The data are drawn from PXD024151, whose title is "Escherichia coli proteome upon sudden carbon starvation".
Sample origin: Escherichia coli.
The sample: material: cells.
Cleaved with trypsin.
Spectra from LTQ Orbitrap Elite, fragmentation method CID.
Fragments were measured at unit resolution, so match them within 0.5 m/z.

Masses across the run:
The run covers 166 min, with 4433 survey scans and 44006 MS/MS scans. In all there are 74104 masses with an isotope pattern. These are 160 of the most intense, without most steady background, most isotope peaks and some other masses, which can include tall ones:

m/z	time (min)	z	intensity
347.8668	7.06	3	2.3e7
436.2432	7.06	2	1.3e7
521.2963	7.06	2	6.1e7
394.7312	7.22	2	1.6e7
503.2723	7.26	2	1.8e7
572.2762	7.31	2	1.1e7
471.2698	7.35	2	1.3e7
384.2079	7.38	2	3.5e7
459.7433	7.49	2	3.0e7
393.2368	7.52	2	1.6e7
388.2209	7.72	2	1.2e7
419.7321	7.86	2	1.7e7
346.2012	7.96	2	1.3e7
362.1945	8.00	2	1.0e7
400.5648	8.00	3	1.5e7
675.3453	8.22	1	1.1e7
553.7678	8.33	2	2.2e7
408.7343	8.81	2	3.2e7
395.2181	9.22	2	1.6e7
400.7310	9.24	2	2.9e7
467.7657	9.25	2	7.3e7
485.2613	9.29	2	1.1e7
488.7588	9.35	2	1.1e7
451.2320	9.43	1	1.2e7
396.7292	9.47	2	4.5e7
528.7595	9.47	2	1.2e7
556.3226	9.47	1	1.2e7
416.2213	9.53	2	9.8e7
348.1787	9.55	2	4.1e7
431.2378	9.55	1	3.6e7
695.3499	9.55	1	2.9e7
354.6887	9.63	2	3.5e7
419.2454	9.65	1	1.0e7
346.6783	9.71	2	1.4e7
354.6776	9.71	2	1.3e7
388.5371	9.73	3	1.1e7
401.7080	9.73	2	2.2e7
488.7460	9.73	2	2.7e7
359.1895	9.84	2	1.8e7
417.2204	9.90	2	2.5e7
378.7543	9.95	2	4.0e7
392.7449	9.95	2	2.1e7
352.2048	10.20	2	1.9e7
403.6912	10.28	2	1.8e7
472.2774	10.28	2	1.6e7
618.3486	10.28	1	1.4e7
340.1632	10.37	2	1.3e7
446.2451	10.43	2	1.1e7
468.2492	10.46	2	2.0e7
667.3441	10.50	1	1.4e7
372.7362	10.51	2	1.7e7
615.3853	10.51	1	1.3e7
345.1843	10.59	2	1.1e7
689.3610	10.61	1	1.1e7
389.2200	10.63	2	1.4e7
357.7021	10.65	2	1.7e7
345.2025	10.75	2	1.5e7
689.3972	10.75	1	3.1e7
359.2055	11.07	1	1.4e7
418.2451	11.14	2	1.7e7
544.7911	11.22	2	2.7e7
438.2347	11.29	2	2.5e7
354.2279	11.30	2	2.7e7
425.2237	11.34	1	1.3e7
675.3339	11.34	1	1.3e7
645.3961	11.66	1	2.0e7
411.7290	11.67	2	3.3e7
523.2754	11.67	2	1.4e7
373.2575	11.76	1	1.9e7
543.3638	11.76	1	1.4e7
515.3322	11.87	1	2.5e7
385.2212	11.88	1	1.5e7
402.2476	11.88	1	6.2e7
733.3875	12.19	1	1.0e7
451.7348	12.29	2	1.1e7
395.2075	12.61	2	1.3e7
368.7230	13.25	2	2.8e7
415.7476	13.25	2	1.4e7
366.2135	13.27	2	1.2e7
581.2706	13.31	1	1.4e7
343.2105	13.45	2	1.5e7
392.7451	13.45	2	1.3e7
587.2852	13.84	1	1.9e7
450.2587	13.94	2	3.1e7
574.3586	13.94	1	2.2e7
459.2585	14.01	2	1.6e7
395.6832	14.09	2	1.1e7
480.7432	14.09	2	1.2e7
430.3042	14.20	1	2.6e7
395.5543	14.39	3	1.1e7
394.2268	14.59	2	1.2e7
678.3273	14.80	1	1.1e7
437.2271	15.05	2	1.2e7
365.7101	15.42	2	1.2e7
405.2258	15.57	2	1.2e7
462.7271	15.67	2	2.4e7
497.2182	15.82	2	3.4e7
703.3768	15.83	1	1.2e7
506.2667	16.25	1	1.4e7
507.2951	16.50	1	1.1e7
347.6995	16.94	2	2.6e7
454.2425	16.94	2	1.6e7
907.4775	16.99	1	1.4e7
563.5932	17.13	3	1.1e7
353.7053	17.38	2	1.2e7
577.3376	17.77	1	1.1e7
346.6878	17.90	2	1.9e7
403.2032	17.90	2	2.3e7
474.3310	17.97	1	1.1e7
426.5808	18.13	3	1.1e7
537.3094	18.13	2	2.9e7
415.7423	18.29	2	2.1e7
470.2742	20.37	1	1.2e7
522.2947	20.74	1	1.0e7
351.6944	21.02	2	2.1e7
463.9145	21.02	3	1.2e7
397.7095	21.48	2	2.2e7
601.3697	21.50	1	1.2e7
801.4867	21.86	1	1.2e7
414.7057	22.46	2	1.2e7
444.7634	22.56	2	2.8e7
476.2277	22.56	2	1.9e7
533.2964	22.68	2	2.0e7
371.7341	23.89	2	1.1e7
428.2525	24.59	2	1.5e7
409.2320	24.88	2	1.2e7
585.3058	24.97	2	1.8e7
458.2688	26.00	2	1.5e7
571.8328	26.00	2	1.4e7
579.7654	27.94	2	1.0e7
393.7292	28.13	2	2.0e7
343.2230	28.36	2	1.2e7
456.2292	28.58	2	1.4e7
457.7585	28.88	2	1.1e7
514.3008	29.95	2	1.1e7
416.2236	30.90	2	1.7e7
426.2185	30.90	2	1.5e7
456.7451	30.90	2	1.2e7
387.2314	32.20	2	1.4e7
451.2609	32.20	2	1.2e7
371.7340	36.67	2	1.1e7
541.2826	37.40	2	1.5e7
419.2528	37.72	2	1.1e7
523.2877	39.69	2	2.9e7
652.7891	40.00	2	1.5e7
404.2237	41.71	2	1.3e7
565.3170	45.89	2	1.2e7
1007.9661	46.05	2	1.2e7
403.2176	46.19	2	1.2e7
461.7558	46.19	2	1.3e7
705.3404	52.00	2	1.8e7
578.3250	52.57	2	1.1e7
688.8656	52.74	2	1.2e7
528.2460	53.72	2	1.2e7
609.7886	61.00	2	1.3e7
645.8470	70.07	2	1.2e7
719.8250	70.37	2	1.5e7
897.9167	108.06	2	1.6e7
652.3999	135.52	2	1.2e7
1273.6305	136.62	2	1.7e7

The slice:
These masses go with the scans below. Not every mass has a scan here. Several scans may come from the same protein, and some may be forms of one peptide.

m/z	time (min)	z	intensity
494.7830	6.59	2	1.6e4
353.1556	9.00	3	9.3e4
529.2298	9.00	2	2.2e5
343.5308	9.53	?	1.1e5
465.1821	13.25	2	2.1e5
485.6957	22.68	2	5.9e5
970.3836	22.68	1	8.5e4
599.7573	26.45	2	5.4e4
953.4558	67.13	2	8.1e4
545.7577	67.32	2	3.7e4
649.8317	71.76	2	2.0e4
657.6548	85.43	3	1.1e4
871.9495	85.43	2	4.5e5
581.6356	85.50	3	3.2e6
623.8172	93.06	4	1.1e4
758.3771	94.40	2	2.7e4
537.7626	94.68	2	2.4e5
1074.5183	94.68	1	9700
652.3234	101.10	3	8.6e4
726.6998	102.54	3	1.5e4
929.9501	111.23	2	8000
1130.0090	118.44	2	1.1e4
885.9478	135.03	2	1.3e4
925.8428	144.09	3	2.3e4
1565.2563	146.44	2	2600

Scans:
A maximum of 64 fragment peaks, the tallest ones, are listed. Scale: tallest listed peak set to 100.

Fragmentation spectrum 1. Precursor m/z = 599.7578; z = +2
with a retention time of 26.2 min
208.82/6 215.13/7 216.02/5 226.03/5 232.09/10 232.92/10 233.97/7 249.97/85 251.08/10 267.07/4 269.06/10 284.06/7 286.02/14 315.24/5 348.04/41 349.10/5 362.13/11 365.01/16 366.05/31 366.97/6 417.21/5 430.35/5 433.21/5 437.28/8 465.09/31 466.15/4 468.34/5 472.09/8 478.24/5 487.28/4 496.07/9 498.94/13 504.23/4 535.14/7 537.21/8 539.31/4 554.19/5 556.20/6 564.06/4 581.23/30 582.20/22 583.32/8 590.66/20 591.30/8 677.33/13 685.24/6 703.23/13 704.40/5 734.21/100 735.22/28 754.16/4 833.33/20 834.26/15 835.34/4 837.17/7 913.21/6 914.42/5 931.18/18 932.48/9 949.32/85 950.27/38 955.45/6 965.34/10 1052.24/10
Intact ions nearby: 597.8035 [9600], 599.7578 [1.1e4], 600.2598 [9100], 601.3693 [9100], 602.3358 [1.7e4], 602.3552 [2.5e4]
Best hit: ERTGAGMMDCK (0.99)
Protein: Elongation factor Ts (tsf, P0A6P3)
Matched peaks: 232.09 = y2-H2O; 232.92 = y2-NH3; 249.97 = y2; 269.06 = b2-NH3; 286.02 = b2; 348.04 = y3-NH3; 365.01 = y3; 496.07 = y4; 535.14 = y10^2; 554.19 = b6-H2O; 590.66 = p-H2O^2; 685.24 = b7-H2O; 703.23 = b7; 704.40 = b7 13C; 834.26 = b8; 835.34 = b8 13C; 913.21 = y9; 931.18 = b9-H2O; 949.32 = b9; 950.27 = b9 13C; 1052.24 = b10

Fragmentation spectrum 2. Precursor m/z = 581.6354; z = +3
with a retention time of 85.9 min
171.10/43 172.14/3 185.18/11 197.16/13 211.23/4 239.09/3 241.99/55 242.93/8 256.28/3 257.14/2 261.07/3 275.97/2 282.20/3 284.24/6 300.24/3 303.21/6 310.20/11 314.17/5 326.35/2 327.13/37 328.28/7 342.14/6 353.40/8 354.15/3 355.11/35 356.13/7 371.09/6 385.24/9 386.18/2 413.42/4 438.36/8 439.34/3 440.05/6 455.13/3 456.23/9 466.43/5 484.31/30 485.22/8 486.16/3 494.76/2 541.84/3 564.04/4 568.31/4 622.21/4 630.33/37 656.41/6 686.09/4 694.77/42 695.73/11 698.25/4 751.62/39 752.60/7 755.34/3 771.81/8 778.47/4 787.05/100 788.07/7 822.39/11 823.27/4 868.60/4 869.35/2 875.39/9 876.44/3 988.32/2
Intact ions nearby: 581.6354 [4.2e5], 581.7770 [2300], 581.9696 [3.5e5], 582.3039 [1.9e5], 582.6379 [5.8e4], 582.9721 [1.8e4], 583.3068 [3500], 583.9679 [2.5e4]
Best hit: VAALEGDVLGSYQHGAR (0.99)
Protein: Elongation factor Ts (tsf, P0A6P3)
Matched peaks: 171.10 = b2; 241.99 = b3; 303.21 = y3; 355.11 = b4; 356.13 = b4 13C; 438.36 = y8^2; 456.23 = a5; 484.31 = b5; 485.22 = b5 13C; 494.76 = y9^2; 568.31 = y5; 630.33 = y12^2; 656.41 = b7; 694.77 = y13^2; 751.62 = y14^2; 755.34 = b8; 787.05 = y15^2; 822.39 = y16^2; 868.60 = b9; 875.39 = y8; 876.44 = y8 13C

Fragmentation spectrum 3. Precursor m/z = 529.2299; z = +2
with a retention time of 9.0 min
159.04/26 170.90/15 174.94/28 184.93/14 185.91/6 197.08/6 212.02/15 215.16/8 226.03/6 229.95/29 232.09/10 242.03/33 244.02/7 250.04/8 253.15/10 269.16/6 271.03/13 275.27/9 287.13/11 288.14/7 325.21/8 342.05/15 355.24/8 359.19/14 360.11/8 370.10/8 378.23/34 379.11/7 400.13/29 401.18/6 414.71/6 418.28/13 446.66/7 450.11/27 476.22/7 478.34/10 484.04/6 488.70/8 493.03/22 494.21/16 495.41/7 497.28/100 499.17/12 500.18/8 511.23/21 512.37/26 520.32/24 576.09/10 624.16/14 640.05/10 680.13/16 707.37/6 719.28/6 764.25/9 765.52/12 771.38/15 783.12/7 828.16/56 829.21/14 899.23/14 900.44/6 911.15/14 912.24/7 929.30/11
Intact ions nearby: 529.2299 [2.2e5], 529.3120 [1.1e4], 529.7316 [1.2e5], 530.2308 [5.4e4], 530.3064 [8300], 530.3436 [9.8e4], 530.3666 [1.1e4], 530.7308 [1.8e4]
Best hit: TGAGMM(+15.99)DCKK (0.85) / TGAGM(+15.99)MDCKK (0.15)
The fragments leave the site open.
Protein: Elongation factor Ts (tsf, P0A6P3)
Matched peaks, assuming the first: 159.04 = b2; 212.02 = b3-H2O; 229.95 = b3; 269.16 = b4-H2O; 275.27 = y2; 287.13 = b4; 378.23 = y3; 379.11 = y3 13C; 400.13 = b5-H2O; 401.18 = b5-H2O 13C; 414.71 = y7^2; 450.11 = y8^2; 476.22 = y4-NH3; 493.03 = y4; 520.32 = p-H2O^2; 640.05 = y5; 680.13 = b7; 771.38 = y6; 783.12 = b8; 828.16 = y7; 829.21 = y7 13C; 899.23 = y8; 911.15 = b9; 912.24 = b9 13C

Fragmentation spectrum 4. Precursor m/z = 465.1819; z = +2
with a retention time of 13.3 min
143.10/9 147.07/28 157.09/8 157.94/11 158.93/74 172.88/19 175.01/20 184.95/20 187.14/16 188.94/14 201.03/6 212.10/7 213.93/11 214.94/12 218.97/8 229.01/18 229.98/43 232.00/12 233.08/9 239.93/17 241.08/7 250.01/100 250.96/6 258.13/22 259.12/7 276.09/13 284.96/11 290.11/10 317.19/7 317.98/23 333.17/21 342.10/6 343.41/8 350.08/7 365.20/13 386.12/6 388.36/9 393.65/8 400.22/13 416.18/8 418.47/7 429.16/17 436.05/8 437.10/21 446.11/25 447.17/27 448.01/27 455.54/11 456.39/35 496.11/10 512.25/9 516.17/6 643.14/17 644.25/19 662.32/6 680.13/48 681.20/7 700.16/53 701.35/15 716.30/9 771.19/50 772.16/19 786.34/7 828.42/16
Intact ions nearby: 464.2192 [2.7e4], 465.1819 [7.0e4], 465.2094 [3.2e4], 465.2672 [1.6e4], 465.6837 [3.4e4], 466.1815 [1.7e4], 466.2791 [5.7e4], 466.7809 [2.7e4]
Against scan 3, the neutral mass is about 128.10 Da lighter. The peaks in common include scan 3's b2, b3 and b7. Moved by the same mass: that scan's y2 to 147.07 (y1 here), y3 to 250.01 (y2 here), y4 to 365.20 (y3 here), y6 to 643.14 (y5 here), y7 to 700.16 (y6 here).
Best hit: TGAGM(+15.99)MDCK (0.55) / TGAGMM(+15.99)DCK (0.45)
The fragments leave the site open.
Protein: Elongation factor Ts (tsf, P0A6P3)
Matched peaks, assuming the first: 147.07 = y1; 158.93 = b2; 212.10 = b3-H2O; 229.98 = b3; 232.00 = y2-H2O; 250.01 = y2; 365.20 = y3; 386.12 = y7^2; 456.39 = p-H2O^2; 496.11 = y4; 643.14 = y5; 680.13 = b7; 681.20 = b7 13C; 700.16 = y6; 701.35 = y6 13C; 771.19 = y7; 772.16 = y7 13C

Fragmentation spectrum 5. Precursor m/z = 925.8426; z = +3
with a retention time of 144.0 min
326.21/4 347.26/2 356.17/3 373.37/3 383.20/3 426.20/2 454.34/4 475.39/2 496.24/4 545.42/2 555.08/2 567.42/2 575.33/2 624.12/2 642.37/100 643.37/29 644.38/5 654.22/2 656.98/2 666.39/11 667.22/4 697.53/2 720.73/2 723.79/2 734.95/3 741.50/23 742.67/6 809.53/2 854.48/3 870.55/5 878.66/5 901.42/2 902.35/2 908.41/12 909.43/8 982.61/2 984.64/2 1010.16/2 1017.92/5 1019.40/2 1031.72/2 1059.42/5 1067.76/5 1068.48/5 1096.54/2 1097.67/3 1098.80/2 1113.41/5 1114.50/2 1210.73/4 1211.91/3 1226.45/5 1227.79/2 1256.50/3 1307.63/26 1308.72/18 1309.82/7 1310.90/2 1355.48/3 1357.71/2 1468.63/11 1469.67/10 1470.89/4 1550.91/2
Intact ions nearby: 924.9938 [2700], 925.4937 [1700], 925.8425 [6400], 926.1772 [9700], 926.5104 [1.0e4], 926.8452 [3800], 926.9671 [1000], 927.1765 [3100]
Best hit: VINDKGENGWLEIPIDQLVPGDIIK (0.99)
Protein: Magnesium-transporting ATPase, P-type 1 (mgtA, P0ABB9)
Matched peaks: 356.17 = y3-NH3; 373.37 = y3; 545.42 = y5; 642.37 = y6; 643.37 = y6 13C; 734.95 = b13^2; 741.50 = y7; 742.67 = y7 13C; 854.48 = y8; 870.55 = b8; 982.61 = y9; 1017.92 = b18^2; 1067.76 = b19^2; 1097.67 = y10; 1098.80 = y10 13C; 1113.41 = b10; 1114.50 = b10 13C; 1210.73 = y11; 1211.91 = y11 13C; 1226.45 = b11; 1307.63 = y12; 1308.72 = y12 13C; 1355.48 = b12; 1468.63 = b13; 1469.67 = b13 13C

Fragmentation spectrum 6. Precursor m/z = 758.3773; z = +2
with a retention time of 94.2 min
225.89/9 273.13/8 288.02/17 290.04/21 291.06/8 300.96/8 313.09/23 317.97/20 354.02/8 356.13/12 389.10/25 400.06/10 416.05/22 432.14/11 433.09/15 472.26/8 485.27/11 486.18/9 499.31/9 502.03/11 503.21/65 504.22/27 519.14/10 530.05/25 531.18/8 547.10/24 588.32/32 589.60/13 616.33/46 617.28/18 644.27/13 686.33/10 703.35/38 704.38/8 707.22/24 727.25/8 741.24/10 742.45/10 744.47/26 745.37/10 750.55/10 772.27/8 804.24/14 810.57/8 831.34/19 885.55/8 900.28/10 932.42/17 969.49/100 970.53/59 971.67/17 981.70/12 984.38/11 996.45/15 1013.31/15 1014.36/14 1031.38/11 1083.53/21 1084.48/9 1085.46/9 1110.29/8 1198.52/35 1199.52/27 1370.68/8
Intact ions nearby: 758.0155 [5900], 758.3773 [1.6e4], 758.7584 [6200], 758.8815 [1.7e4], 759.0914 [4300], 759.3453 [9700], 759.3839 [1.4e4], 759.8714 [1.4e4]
Best hit: WMDNPQQLNTLR (0.99)
Protein: Periplasmic trehalase (treA, P13482)
Matched peaks: 288.02 = y2; 290.04 = a2; 300.96 = b2-NH3; 317.97 = b2; 389.10 = y3; 433.09 = b3; 485.27 = y8^2 or y4-H2O; 503.21 = y4; 504.22 = y4 13C; 519.14 = a4; 530.05 = b4-NH3; 531.18 = b4-NH3 13C; 547.10 = b4; 616.33 = y5; 617.28 = y5 13C; 644.27 = b5; 727.25 = y6-NH3; 744.47 = y6; 745.37 = y6 13C; 772.27 = b6; 900.28 = b7; 969.49 = y8; 970.53 = y8 13C; 1013.31 = b8; 1083.53 = y9; 1084.48 = y9 13C; 1110.29 = b9-NH3; 1198.52 = y10; 1199.52 = y10 13C

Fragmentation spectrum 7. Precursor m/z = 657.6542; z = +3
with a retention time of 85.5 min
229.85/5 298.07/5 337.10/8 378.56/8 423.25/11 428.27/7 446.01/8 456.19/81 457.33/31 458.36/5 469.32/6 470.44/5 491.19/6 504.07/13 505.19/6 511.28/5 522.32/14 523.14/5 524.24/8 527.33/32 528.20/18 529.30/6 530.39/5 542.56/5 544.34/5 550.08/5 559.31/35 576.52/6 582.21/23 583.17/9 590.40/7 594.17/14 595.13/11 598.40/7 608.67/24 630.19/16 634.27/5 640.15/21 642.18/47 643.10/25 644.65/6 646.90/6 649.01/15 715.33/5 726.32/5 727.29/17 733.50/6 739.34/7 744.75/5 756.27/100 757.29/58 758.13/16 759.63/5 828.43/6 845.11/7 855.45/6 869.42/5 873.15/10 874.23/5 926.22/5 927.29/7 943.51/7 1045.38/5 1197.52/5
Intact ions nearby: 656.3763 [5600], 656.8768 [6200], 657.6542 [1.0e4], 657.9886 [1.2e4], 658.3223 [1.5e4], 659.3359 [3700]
Best hit: EGHVVGFM(+15.99)GDGINDAPALR (0.99)
Protein: Magnesium-transporting ATPase, P-type 1 (mgtA, P0ABB9)
Matched peaks: 378.56 = y7^2; 423.25 = b4; 456.19 = y4; 457.33 = y4 13C; 504.07 = b5-H2O; 505.19 = b5-H2O 13C; 522.32 = b5; 527.33 = y5; 608.67 = b12^2 or y18-H2O^3; 642.18 = y6; 643.10 = y6 13C; 726.32 = b7; 739.34 = y7-NH3; 756.27 = y7; 757.29 = y7 13C; 869.42 = y8; 873.15 = b8; 874.23 = b8 13C; 1045.38 = b10

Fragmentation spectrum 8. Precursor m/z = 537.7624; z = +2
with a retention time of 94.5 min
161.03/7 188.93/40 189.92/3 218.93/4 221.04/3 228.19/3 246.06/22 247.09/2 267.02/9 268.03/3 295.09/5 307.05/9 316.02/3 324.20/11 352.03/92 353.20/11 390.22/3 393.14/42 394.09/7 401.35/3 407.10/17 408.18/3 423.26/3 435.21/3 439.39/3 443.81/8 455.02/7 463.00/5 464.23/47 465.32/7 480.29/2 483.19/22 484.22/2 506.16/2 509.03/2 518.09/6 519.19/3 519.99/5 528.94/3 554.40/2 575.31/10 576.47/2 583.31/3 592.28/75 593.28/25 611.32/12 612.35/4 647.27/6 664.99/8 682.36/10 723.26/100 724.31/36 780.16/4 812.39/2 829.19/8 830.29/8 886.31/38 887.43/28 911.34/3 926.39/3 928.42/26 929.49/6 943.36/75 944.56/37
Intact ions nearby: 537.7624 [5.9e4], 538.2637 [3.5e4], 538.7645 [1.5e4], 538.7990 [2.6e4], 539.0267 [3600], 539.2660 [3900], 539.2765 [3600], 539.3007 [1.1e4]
Best hit: MGYMQAFVK (0.99)
Protein: UTP--glucose-1-phosphate uridylyltransferase (galF, P0AAB7)
Matched peaks: 161.03 = a2; 188.93 = b2; 246.06 = y2; 352.03 = b3; 353.20 = b3 13C; 393.14 = y3; 394.09 = y3 13C; 443.81 = y7^2; 464.23 = y4; 465.32 = y4 13C; 483.19 = b4; 484.22 = b4 13C; 575.31 = y5-NH3; 576.47 = y5-NH3 13C; 592.28 = y5; 593.28 = y5 13C; 723.26 = y6; 724.31 = y6 13C; 829.19 = b7; 886.31 = y7; 911.34 = b8-NH3; 926.39 = y8-NH3; 928.42 = b8; 929.49 = b8 13C; 943.36 = y8; 944.56 = y8 13C

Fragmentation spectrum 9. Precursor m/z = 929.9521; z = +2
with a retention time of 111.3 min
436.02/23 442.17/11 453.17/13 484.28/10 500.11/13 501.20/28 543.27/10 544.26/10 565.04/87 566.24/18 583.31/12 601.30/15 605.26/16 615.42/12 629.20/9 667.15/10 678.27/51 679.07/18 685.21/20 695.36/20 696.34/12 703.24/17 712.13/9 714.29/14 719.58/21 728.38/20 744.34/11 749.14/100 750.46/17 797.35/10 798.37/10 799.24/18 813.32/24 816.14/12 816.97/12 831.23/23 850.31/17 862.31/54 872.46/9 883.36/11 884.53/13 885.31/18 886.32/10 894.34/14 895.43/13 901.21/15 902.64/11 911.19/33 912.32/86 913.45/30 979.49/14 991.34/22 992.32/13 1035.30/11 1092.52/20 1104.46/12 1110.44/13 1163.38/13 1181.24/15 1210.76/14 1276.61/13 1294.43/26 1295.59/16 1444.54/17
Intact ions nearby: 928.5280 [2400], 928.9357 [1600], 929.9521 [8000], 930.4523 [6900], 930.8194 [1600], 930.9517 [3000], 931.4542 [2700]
Best hit: unassigned

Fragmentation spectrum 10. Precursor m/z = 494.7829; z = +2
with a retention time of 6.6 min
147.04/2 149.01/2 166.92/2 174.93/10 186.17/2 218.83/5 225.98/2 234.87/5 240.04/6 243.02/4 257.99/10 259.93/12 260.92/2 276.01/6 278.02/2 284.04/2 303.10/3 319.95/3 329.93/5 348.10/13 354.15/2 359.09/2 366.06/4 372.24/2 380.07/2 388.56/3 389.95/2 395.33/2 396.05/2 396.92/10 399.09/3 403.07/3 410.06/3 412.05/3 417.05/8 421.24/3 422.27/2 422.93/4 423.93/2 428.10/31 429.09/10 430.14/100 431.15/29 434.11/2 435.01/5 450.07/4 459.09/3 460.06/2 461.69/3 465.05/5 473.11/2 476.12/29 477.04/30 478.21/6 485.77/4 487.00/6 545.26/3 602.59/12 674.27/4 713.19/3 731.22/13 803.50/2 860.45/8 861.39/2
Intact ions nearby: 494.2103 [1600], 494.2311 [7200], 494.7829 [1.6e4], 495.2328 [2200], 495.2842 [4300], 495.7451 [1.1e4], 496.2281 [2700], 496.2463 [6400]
Best hit: KGESANVKR (0.80) / KWLEERK (0.05) / none of these (0.15)
More than one sequence is compatible with the scan.
Protein: Uncharacterized protein YhfZ (yhfZ, P45552), if the peptide is right
Matched peaks, assuming the first: 174.93 = y1; 186.17 = b2; 303.10 = y2; 674.27 = y6; 803.50 = y7; 860.45 = y8; 861.39 = y8 13C

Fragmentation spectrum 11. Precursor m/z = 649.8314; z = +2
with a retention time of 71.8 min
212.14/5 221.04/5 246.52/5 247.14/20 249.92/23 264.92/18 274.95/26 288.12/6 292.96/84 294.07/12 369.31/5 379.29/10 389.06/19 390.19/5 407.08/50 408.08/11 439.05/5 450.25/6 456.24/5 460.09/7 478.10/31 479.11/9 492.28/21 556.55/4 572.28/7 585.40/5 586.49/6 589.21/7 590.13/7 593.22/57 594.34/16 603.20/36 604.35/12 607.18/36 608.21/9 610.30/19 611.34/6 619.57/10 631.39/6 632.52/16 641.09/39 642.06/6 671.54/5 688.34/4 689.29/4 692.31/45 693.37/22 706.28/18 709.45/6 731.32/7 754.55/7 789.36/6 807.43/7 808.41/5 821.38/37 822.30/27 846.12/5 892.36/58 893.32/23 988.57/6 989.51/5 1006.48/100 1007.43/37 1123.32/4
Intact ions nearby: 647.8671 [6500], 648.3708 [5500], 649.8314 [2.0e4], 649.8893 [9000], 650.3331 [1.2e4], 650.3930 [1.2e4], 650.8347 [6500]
Best hit: (+26.02)-EHNAEVTGFIR (0.85) / none of these (0.15)
Protein: Elongation factor Ts (tsf, P0A6P3)
Matched peaks: 264.92 = a2; 274.95 = b2-H2O; 288.12 = y2; 292.96 = b2; 389.06 = b3-H2O; 407.08 = b3; 408.08 = b3 13C; 450.25 = a4; 460.09 = b4-H2O; 478.10 = b4; 479.11 = b4 13C; 492.28 = y4; 572.28 = y10^2; 589.21 = b5-H2O; 593.22 = y5; 594.34 = y5 13C; 607.18 = b5; 608.21 = b5 13C; 641.09 = p-H2O^2; 688.34 = b6-H2O; 692.31 = y6; 693.37 = y6 13C; 706.28 = b6; 789.36 = b7-H2O; 807.43 = b7; 821.38 = y7; 892.36 = y8; 893.32 = y8 13C; 988.57 = y9-H2O; 1006.48 = y9; 1007.43 = y9 13C

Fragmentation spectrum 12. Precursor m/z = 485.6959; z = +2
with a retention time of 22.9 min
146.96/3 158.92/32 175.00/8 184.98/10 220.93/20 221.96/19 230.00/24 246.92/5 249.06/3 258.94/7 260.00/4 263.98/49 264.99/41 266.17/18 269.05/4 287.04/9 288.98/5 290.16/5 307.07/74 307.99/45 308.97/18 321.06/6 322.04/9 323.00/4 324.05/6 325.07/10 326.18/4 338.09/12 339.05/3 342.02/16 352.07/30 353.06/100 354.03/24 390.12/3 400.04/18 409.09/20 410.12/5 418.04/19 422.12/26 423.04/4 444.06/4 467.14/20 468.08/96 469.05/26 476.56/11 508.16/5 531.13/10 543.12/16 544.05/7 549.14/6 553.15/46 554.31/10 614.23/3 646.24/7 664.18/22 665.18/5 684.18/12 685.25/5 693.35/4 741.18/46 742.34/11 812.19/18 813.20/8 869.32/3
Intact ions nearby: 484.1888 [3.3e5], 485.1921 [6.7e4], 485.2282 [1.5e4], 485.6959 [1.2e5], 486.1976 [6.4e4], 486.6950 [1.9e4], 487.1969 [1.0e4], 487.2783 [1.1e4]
Compared with scan 3, this peptide measures about 87.07 Da lighter. Shared peaks include that scan's b2, b3 and b4. Moved by the same mass: that scan's y5 to 553.15 (y4 here), y6 to 684.18 (y5 here), y7 to 741.18 (y6 here), y8 to 812.19 (y7 here).
Best hit: TGAGMMDC(+57.02)K (0.99)
Protein: Elongation factor Ts (tsf, P0A6P3)
Matched peaks: 146.96 = y1; 158.92 = b2; 230.00 = b3; 269.05 = b4-H2O; 287.04 = b4; 288.98 = y2-H2O; 307.07 = y2; 390.12 = a5; 400.04 = b5-H2O; 418.04 = b5; 422.12 = y3; 423.04 = y3 13C; 476.56 = p-H2O^2; 531.13 = b6-H2O; 549.14 = b6; 553.15 = y4; 554.31 = y4 13C; 646.24 = b7-H2O; 664.18 = b7; 665.18 = b7 13C; 684.18 = y5; 685.25 = y5 13C; 741.18 = y6; 742.34 = y6 13C; 812.19 = y7; 813.20 = y7 13C; 869.32 = y8

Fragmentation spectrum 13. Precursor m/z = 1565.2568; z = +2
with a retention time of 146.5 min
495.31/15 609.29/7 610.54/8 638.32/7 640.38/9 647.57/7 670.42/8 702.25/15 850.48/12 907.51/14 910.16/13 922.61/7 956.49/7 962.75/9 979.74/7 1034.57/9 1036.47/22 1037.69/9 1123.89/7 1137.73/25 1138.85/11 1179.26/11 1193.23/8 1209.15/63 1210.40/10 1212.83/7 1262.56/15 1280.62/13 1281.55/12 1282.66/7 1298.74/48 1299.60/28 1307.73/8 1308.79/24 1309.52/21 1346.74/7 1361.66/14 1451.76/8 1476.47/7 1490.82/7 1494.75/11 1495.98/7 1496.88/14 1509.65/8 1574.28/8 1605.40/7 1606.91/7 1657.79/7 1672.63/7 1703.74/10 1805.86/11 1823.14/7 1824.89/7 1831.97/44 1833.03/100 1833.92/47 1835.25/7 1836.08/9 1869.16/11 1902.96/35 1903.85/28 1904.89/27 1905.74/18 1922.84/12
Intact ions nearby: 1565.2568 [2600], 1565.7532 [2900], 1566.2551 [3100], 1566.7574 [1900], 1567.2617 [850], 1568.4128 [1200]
Best hit: SGQQWDAPNGWAPLQWVATEGLQNYGQK (0.90)
Protein: Periplasmic trehalase (treA, P13482)
Matched peaks: 495.31 = y4; 609.29 = y5; 702.25 = b6; 850.48 = y7; 907.51 = y8; 956.49 = a9; 1036.47 = y9; 1137.73 = y10; 1138.85 = y10 13C; 1179.26 = y21^2; 1280.62 = b12-H2O; 1298.74 = b12; 1299.60 = b12 13C; 1307.73 = y12; 1490.82 = b14-H2O; 1805.86 = b16-NH3; 1831.97 = y16; 1902.96 = y17; 1903.85 = y17 13C

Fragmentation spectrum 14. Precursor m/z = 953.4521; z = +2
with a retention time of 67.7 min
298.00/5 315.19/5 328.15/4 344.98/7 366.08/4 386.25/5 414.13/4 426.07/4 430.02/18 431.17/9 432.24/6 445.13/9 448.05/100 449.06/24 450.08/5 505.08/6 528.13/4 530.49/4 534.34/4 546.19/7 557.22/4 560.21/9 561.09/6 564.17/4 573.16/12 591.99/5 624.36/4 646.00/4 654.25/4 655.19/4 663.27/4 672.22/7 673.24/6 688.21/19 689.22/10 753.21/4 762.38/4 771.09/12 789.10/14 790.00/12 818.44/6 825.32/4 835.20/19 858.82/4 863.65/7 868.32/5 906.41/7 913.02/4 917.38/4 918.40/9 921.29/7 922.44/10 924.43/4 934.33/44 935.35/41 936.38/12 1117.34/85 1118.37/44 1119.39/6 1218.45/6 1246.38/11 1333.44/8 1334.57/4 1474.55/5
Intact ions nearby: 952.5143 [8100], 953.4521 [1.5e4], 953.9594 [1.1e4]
Best hit: VSEQESEPNAFQQGISR (0.99)
Protein: Magnesium-transporting ATPase, P-type 1 (mgtA, P0ABB9)
Matched peaks: 298.00 = b3-H2O; 414.13 = y4-H2O; 426.07 = b4-H2O; 560.21 = y5; 573.16 = b5; 688.21 = y6; 689.22 = y6 13C; 771.09 = b7-H2O; 789.10 = b7; 835.20 = y7; 868.32 = b8-H2O; 906.41 = y8; 1117.34 = y10; 1118.37 = y10 13C; 1218.45 = b11; 1246.38 = y11; 1333.44 = y12; 1334.57 = y12 13C; 1474.55 = b13

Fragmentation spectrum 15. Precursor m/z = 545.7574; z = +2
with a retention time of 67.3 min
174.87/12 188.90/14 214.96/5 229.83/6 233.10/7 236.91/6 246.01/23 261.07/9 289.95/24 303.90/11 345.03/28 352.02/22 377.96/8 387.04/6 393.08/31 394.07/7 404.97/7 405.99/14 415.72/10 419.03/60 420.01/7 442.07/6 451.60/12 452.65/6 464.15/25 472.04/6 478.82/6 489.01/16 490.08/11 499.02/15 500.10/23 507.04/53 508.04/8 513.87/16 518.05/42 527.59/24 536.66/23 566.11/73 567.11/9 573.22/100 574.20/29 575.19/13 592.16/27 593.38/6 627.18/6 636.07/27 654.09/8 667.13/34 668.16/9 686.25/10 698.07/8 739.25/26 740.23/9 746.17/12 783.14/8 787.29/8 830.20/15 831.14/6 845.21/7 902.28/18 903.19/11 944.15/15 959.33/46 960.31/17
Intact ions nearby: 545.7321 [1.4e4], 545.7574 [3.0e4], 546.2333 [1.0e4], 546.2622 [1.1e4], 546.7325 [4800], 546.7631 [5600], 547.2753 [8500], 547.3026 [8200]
Relative to scan 8, the neutral mass is about 15.99 Da heavier. Shared peaks include that scan's b2, b3, y2, y3, y4 and y5. Moved by the same mass: that scan's b4 to 499.02, b7 to 845.21, b8 to 944.15, y6 to 739.25, y7 to 902.28.
Best hit: MGYM(+15.99)QAFVK (0.99)
Protein: UTP--glucose-1-phosphate uridylyltransferase (galF, P0AAB7)
Matched peaks: 188.90 = b2; 246.01 = y2; 352.02 = b3; 393.08 = y3; 394.07 = y3 13C; 451.60 = y7^2; 464.15 = y4; 499.02 = b4; 536.66 = p-H2O^2; 592.16 = y5; 627.18 = b5; 698.07 = b6; 739.25 = y6; 740.23 = y6 13C; 845.21 = b7; 902.28 = y7; 903.19 = y7 13C; 944.15 = b8; 959.33 = y8; 960.31 = y8 13C

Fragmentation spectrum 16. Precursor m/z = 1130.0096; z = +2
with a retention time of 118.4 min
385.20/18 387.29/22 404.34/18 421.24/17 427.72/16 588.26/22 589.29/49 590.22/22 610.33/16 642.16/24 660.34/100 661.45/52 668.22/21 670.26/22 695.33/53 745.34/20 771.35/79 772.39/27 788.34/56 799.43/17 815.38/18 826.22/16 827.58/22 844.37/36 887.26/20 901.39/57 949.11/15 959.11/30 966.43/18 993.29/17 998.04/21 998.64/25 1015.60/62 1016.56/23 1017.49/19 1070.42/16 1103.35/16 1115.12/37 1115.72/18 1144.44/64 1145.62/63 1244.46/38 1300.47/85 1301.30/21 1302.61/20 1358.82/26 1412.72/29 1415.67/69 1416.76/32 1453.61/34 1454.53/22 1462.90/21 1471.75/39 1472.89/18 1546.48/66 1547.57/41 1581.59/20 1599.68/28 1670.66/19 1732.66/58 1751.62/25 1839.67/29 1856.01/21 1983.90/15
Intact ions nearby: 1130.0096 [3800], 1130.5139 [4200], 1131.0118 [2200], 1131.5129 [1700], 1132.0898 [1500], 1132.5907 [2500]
Best hit: EYAYWMDGVENLQAGQQEK (0.99)
Protein: Periplasmic trehalase (treA, P13482)
Matched peaks: 387.29 = y3-NH3; 404.34 = y3; 589.29 = y5; 590.22 = y5 13C; 660.34 = y6; 661.45 = y6 13C; 695.33 = b5-H2O; 771.35 = y7-NH3; 772.39 = y7-NH3 13C; 788.34 = y7; 826.22 = b6-H2O; 844.37 = b6; 901.39 = y8; 959.11 = b7; 1015.60 = y9; 1016.56 = y9 13C; 1144.44 = y10; 1244.46 = b10; 1300.47 = y12; 1301.30 = y12 13C; 1415.67 = y13; 1416.76 = y13 13C; 1453.61 = b12-H2O; 1471.75 = b12; 1472.89 = b12 13C; 1546.48 = y14; 1547.57 = y14 13C; 1581.59 = b13-H2O; 1599.68 = b13; 1670.66 = b14; 1732.66 = y15; 1983.90 = b17

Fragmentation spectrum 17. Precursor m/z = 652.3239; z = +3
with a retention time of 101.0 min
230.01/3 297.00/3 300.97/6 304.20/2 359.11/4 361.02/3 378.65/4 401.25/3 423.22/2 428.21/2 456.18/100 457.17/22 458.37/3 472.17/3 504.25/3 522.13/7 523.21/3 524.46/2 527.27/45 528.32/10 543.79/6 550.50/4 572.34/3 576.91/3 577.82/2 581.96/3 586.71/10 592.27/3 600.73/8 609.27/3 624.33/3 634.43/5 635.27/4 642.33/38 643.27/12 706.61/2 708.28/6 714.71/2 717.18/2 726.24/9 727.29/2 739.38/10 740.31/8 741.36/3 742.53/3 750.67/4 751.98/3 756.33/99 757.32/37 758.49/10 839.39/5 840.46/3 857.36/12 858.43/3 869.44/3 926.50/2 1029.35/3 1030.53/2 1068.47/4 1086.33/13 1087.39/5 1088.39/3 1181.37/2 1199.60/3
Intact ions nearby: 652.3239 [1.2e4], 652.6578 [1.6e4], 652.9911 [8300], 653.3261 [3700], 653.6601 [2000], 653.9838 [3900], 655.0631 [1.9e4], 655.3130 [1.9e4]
Against scan 7, the neutral mass is about 15.99 Da lighter. Recurring here: scan 7's b5, b7, y4, y5, y6, y7, y7^2 and y8. Moved by the same mass: scan 7's b8 to 857.36, b10 to 1029.35.
Best hit: EGHVVGFMGDGINDAPALR (0.99)
Protein: Magnesium-transporting ATPase, P-type 1 (mgtA, P0ABB9)
Matched peaks: 359.11 = y3; 378.65 = y7^2; 423.22 = b4; 456.18 = y4; 457.17 = y4 13C; 504.25 = b5-H2O; 522.13 = b5; 523.21 = b5 13C; 527.27 = y5; 528.32 = y5 13C; 543.79 = b11^2; 600.73 = b12^2; 624.33 = y6-H2O; 642.33 = y6; 643.27 = y6 13C; 714.71 = b14^2; 717.18 = y14^2; 726.24 = b7; 727.29 = b7 13C; 739.38 = y7-NH3; 756.33 = y7; 757.32 = y7 13C; 839.39 = b8-H2O; 840.46 = b8-H2O 13C; 857.36 = b8; 858.43 = b8 13C; 869.44 = y8; 926.50 = y9; 1029.35 = b10; 1030.53 = b10 13C; 1086.33 = b11; 1087.39 = b11 13C; 1199.60 = b12

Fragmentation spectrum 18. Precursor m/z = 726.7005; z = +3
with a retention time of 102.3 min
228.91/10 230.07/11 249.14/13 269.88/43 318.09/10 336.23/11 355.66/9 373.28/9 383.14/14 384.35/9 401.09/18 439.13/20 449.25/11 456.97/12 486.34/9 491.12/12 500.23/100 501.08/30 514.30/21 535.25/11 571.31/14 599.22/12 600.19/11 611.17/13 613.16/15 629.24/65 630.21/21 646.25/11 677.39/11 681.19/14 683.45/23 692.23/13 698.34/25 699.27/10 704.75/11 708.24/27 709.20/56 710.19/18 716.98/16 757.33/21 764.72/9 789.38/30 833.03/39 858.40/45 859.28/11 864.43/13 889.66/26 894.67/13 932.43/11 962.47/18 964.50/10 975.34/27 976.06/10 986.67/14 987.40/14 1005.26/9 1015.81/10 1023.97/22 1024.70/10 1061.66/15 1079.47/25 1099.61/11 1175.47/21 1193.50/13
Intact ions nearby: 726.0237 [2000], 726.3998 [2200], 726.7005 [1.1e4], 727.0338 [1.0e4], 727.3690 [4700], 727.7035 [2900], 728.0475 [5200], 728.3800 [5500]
Best hit: MPGDLSEYSVIQTKEPLDR (0.99)
Protein: UTP--glucose-1-phosphate uridylyltransferase (galF, P0AAB7)
Matched peaks: 401.09 = b4; 491.12 = b9^2; 500.23 = y4; 501.08 = y4 13C; 514.30 = b5; 629.24 = y5; 630.21 = y5 13C; 757.33 = y6; 789.38 = y13^2; 833.03 = y14^2; 858.40 = y7; 859.28 = y7 13C; 889.66 = y15^2; 1023.97 = y18^2; 1079.47 = b10; 1099.61 = y9

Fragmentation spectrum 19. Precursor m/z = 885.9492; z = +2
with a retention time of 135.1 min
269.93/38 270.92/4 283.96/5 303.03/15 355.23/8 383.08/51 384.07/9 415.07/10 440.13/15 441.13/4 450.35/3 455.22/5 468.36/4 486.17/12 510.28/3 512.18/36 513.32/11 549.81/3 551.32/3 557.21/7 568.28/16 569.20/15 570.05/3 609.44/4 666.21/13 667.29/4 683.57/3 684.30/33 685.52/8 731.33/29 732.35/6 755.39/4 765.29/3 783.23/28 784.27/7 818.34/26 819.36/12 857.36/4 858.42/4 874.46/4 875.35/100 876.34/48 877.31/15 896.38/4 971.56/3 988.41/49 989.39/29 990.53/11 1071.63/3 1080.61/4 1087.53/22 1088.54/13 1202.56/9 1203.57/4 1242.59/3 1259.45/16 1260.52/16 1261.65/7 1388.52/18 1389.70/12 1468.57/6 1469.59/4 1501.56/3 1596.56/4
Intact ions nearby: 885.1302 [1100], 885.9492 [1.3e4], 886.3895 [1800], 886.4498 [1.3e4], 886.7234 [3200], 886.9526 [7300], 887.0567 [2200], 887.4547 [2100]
Relative to scan 2, the neutral mass is about 28.00 Da heavier. Shared peaks include that scan's y3, y5 and y8. Shifted by that mass: scan 2's b3 to 269.93, b4 to 383.08, b5 to 512.18, b7 to 684.30, b8 to 783.23.
Best hit: (+27.99)-VAALEGDVLGSYQHGAR (0.90)
Protein: Elongation factor Ts (tsf, P0A6P3)
Matched peaks: 269.93 = b3; 303.03 = y3; 355.23 = a4; 383.08 = b4; 384.07 = b4 13C; 440.13 = y4; 441.13 = y4 13C; 512.18 = b5; 513.32 = b5 13C; 568.28 = y5; 666.21 = b7-H2O; 667.29 = b7-H2O 13C; 684.30 = b7; 731.33 = y6; 732.35 = y6 13C; 755.39 = a8; 765.29 = b8-H2O; 783.23 = b8; 784.27 = b8 13C; 818.34 = y7; 819.36 = y7 13C; 857.36 = y8-H2O; 875.35 = y8; 876.34 = y8 13C; 896.38 = b9; 988.41 = y9; 989.39 = y9 13C; 1087.53 = y10; 1088.54 = y10 13C; 1202.56 = y11; 1242.59 = y12-NH3; 1259.45 = y12; 1260.52 = y12 13C; 1388.52 = y13; 1389.70 = y13 13C; 1468.57 = b14; 1469.59 = b14 13C; 1501.56 = y14; 1596.56 = b16

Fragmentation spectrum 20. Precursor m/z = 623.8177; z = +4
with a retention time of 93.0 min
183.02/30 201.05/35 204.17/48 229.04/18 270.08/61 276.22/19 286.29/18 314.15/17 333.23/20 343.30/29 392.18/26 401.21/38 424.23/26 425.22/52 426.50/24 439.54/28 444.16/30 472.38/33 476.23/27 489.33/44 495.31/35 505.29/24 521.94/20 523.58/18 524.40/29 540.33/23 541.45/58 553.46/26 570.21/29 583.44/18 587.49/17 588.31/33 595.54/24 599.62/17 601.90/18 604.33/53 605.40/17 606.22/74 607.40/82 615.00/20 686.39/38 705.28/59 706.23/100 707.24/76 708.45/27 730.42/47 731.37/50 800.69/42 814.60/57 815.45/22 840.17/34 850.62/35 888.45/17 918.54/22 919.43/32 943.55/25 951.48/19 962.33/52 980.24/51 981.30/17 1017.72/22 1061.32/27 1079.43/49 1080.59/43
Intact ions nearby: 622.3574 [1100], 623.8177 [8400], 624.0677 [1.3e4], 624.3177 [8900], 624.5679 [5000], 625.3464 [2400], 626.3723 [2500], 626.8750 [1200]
Against scan 18, the neutral mass is about 314.16 Da heavier. The peaks in common include that scan's b4 and b10. Shifted by that mass: that scan's y4 to 814.60 (y7 here), y5 to 943.55 (y8 here).
Best hit: MPGDLSEYSVIQTKEPLDREGK (0.99)
Protein: UTP--glucose-1-phosphate uridylyltransferase (galF, P0AAB7)
Matched peaks: 201.05 = a2; 204.17 = y2; 229.04 = b2; 286.29 = b3; 333.23 = y3; 401.21 = b4; 489.33 = y4; 505.29 = y13^3; 604.33 = y5; 605.40 = y5 13C; 730.42 = b7; 800.69 = y14^2; 814.60 = y7; 815.45 = y7 13C; 840.17 = b15^2; 888.45 = b16^2; 943.55 = y8; 980.24 = b9; 981.30 = b9 13C; 1079.43 = b10

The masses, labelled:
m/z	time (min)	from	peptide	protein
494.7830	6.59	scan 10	KGESANVKR (uncertain)	yhfZ, if the peptide is right
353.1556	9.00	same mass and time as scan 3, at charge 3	TGAGMM(+15.99)DCKK (site uncertain)	tsf
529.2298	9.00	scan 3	TGAGMM(+15.99)DCKK (site uncertain)	tsf
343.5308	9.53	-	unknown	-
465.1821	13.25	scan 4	TGAGM(+15.99)MDCK (site uncertain)	tsf
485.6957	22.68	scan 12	TGAGMMDC(+57.02)K	tsf
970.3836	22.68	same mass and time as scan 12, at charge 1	TGAGMMDC(+57.02)K	tsf
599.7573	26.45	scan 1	ERTGAGMMDCK	tsf
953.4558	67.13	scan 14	VSEQESEPNAFQQGISR	mgtA
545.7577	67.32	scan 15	MGYM(+15.99)QAFVK	galF
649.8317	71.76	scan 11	(+26.02)-EHNAEVTGFIR	tsf
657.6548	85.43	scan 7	EGHVVGFM(+15.99)GDGINDAPALR	mgtA
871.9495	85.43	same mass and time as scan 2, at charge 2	VAALEGDVLGSYQHGAR	tsf
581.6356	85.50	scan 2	VAALEGDVLGSYQHGAR	tsf
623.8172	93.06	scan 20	MPGDLSEYSVIQTKEPLDREGK	galF
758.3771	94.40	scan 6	WMDNPQQLNTLR	treA
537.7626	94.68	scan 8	MGYMQAFVK	galF
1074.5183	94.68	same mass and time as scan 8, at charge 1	MGYMQAFVK	galF
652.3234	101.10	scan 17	EGHVVGFMGDGINDAPALR	mgtA
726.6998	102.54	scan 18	MPGDLSEYSVIQTKEPLDR	galF
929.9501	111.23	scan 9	unknown	-
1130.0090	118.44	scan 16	EYAYWMDGVENLQAGQQEK	treA
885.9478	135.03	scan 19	(+27.99)-VAALEGDVLGSYQHGAR	tsf
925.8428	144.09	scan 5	VINDKGENGWLEIPIDQLVPGDIIK	mgtA
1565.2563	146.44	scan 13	SGQQWDAPNGWAPLQWVATEGLQNYGQK	treA

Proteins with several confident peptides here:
- Scans 1, 2, 3, 4, 11, 12 and 19: 5 peptides of Elongation factor Ts (tsf, P0A6P3). These scans cover residues 14-25, 135-151 and 248-258 of its 283 residues.
- Scans 5, 7, 14 and 17: 3 peptides of Magnesium-transporting ATPase, P-type 1 (mgtA, P0ABB9). These scans cover residues 162-186, 271-287 and 632-650 of its 898 residues.
- Scans 6, 13 and 16: 3 peptides of Periplasmic trehalase (treA, P13482). These scans cover residues 237-255, 317-328 and 443-470 of its 565 residues.
- Scans 8, 15, 18 and 20: 3 peptides of UTP--glucose-1-phosphate uridylyltransferase (galF, P0AAB7). These scans cover residues 167-188 and 267-275 of its 297 residues.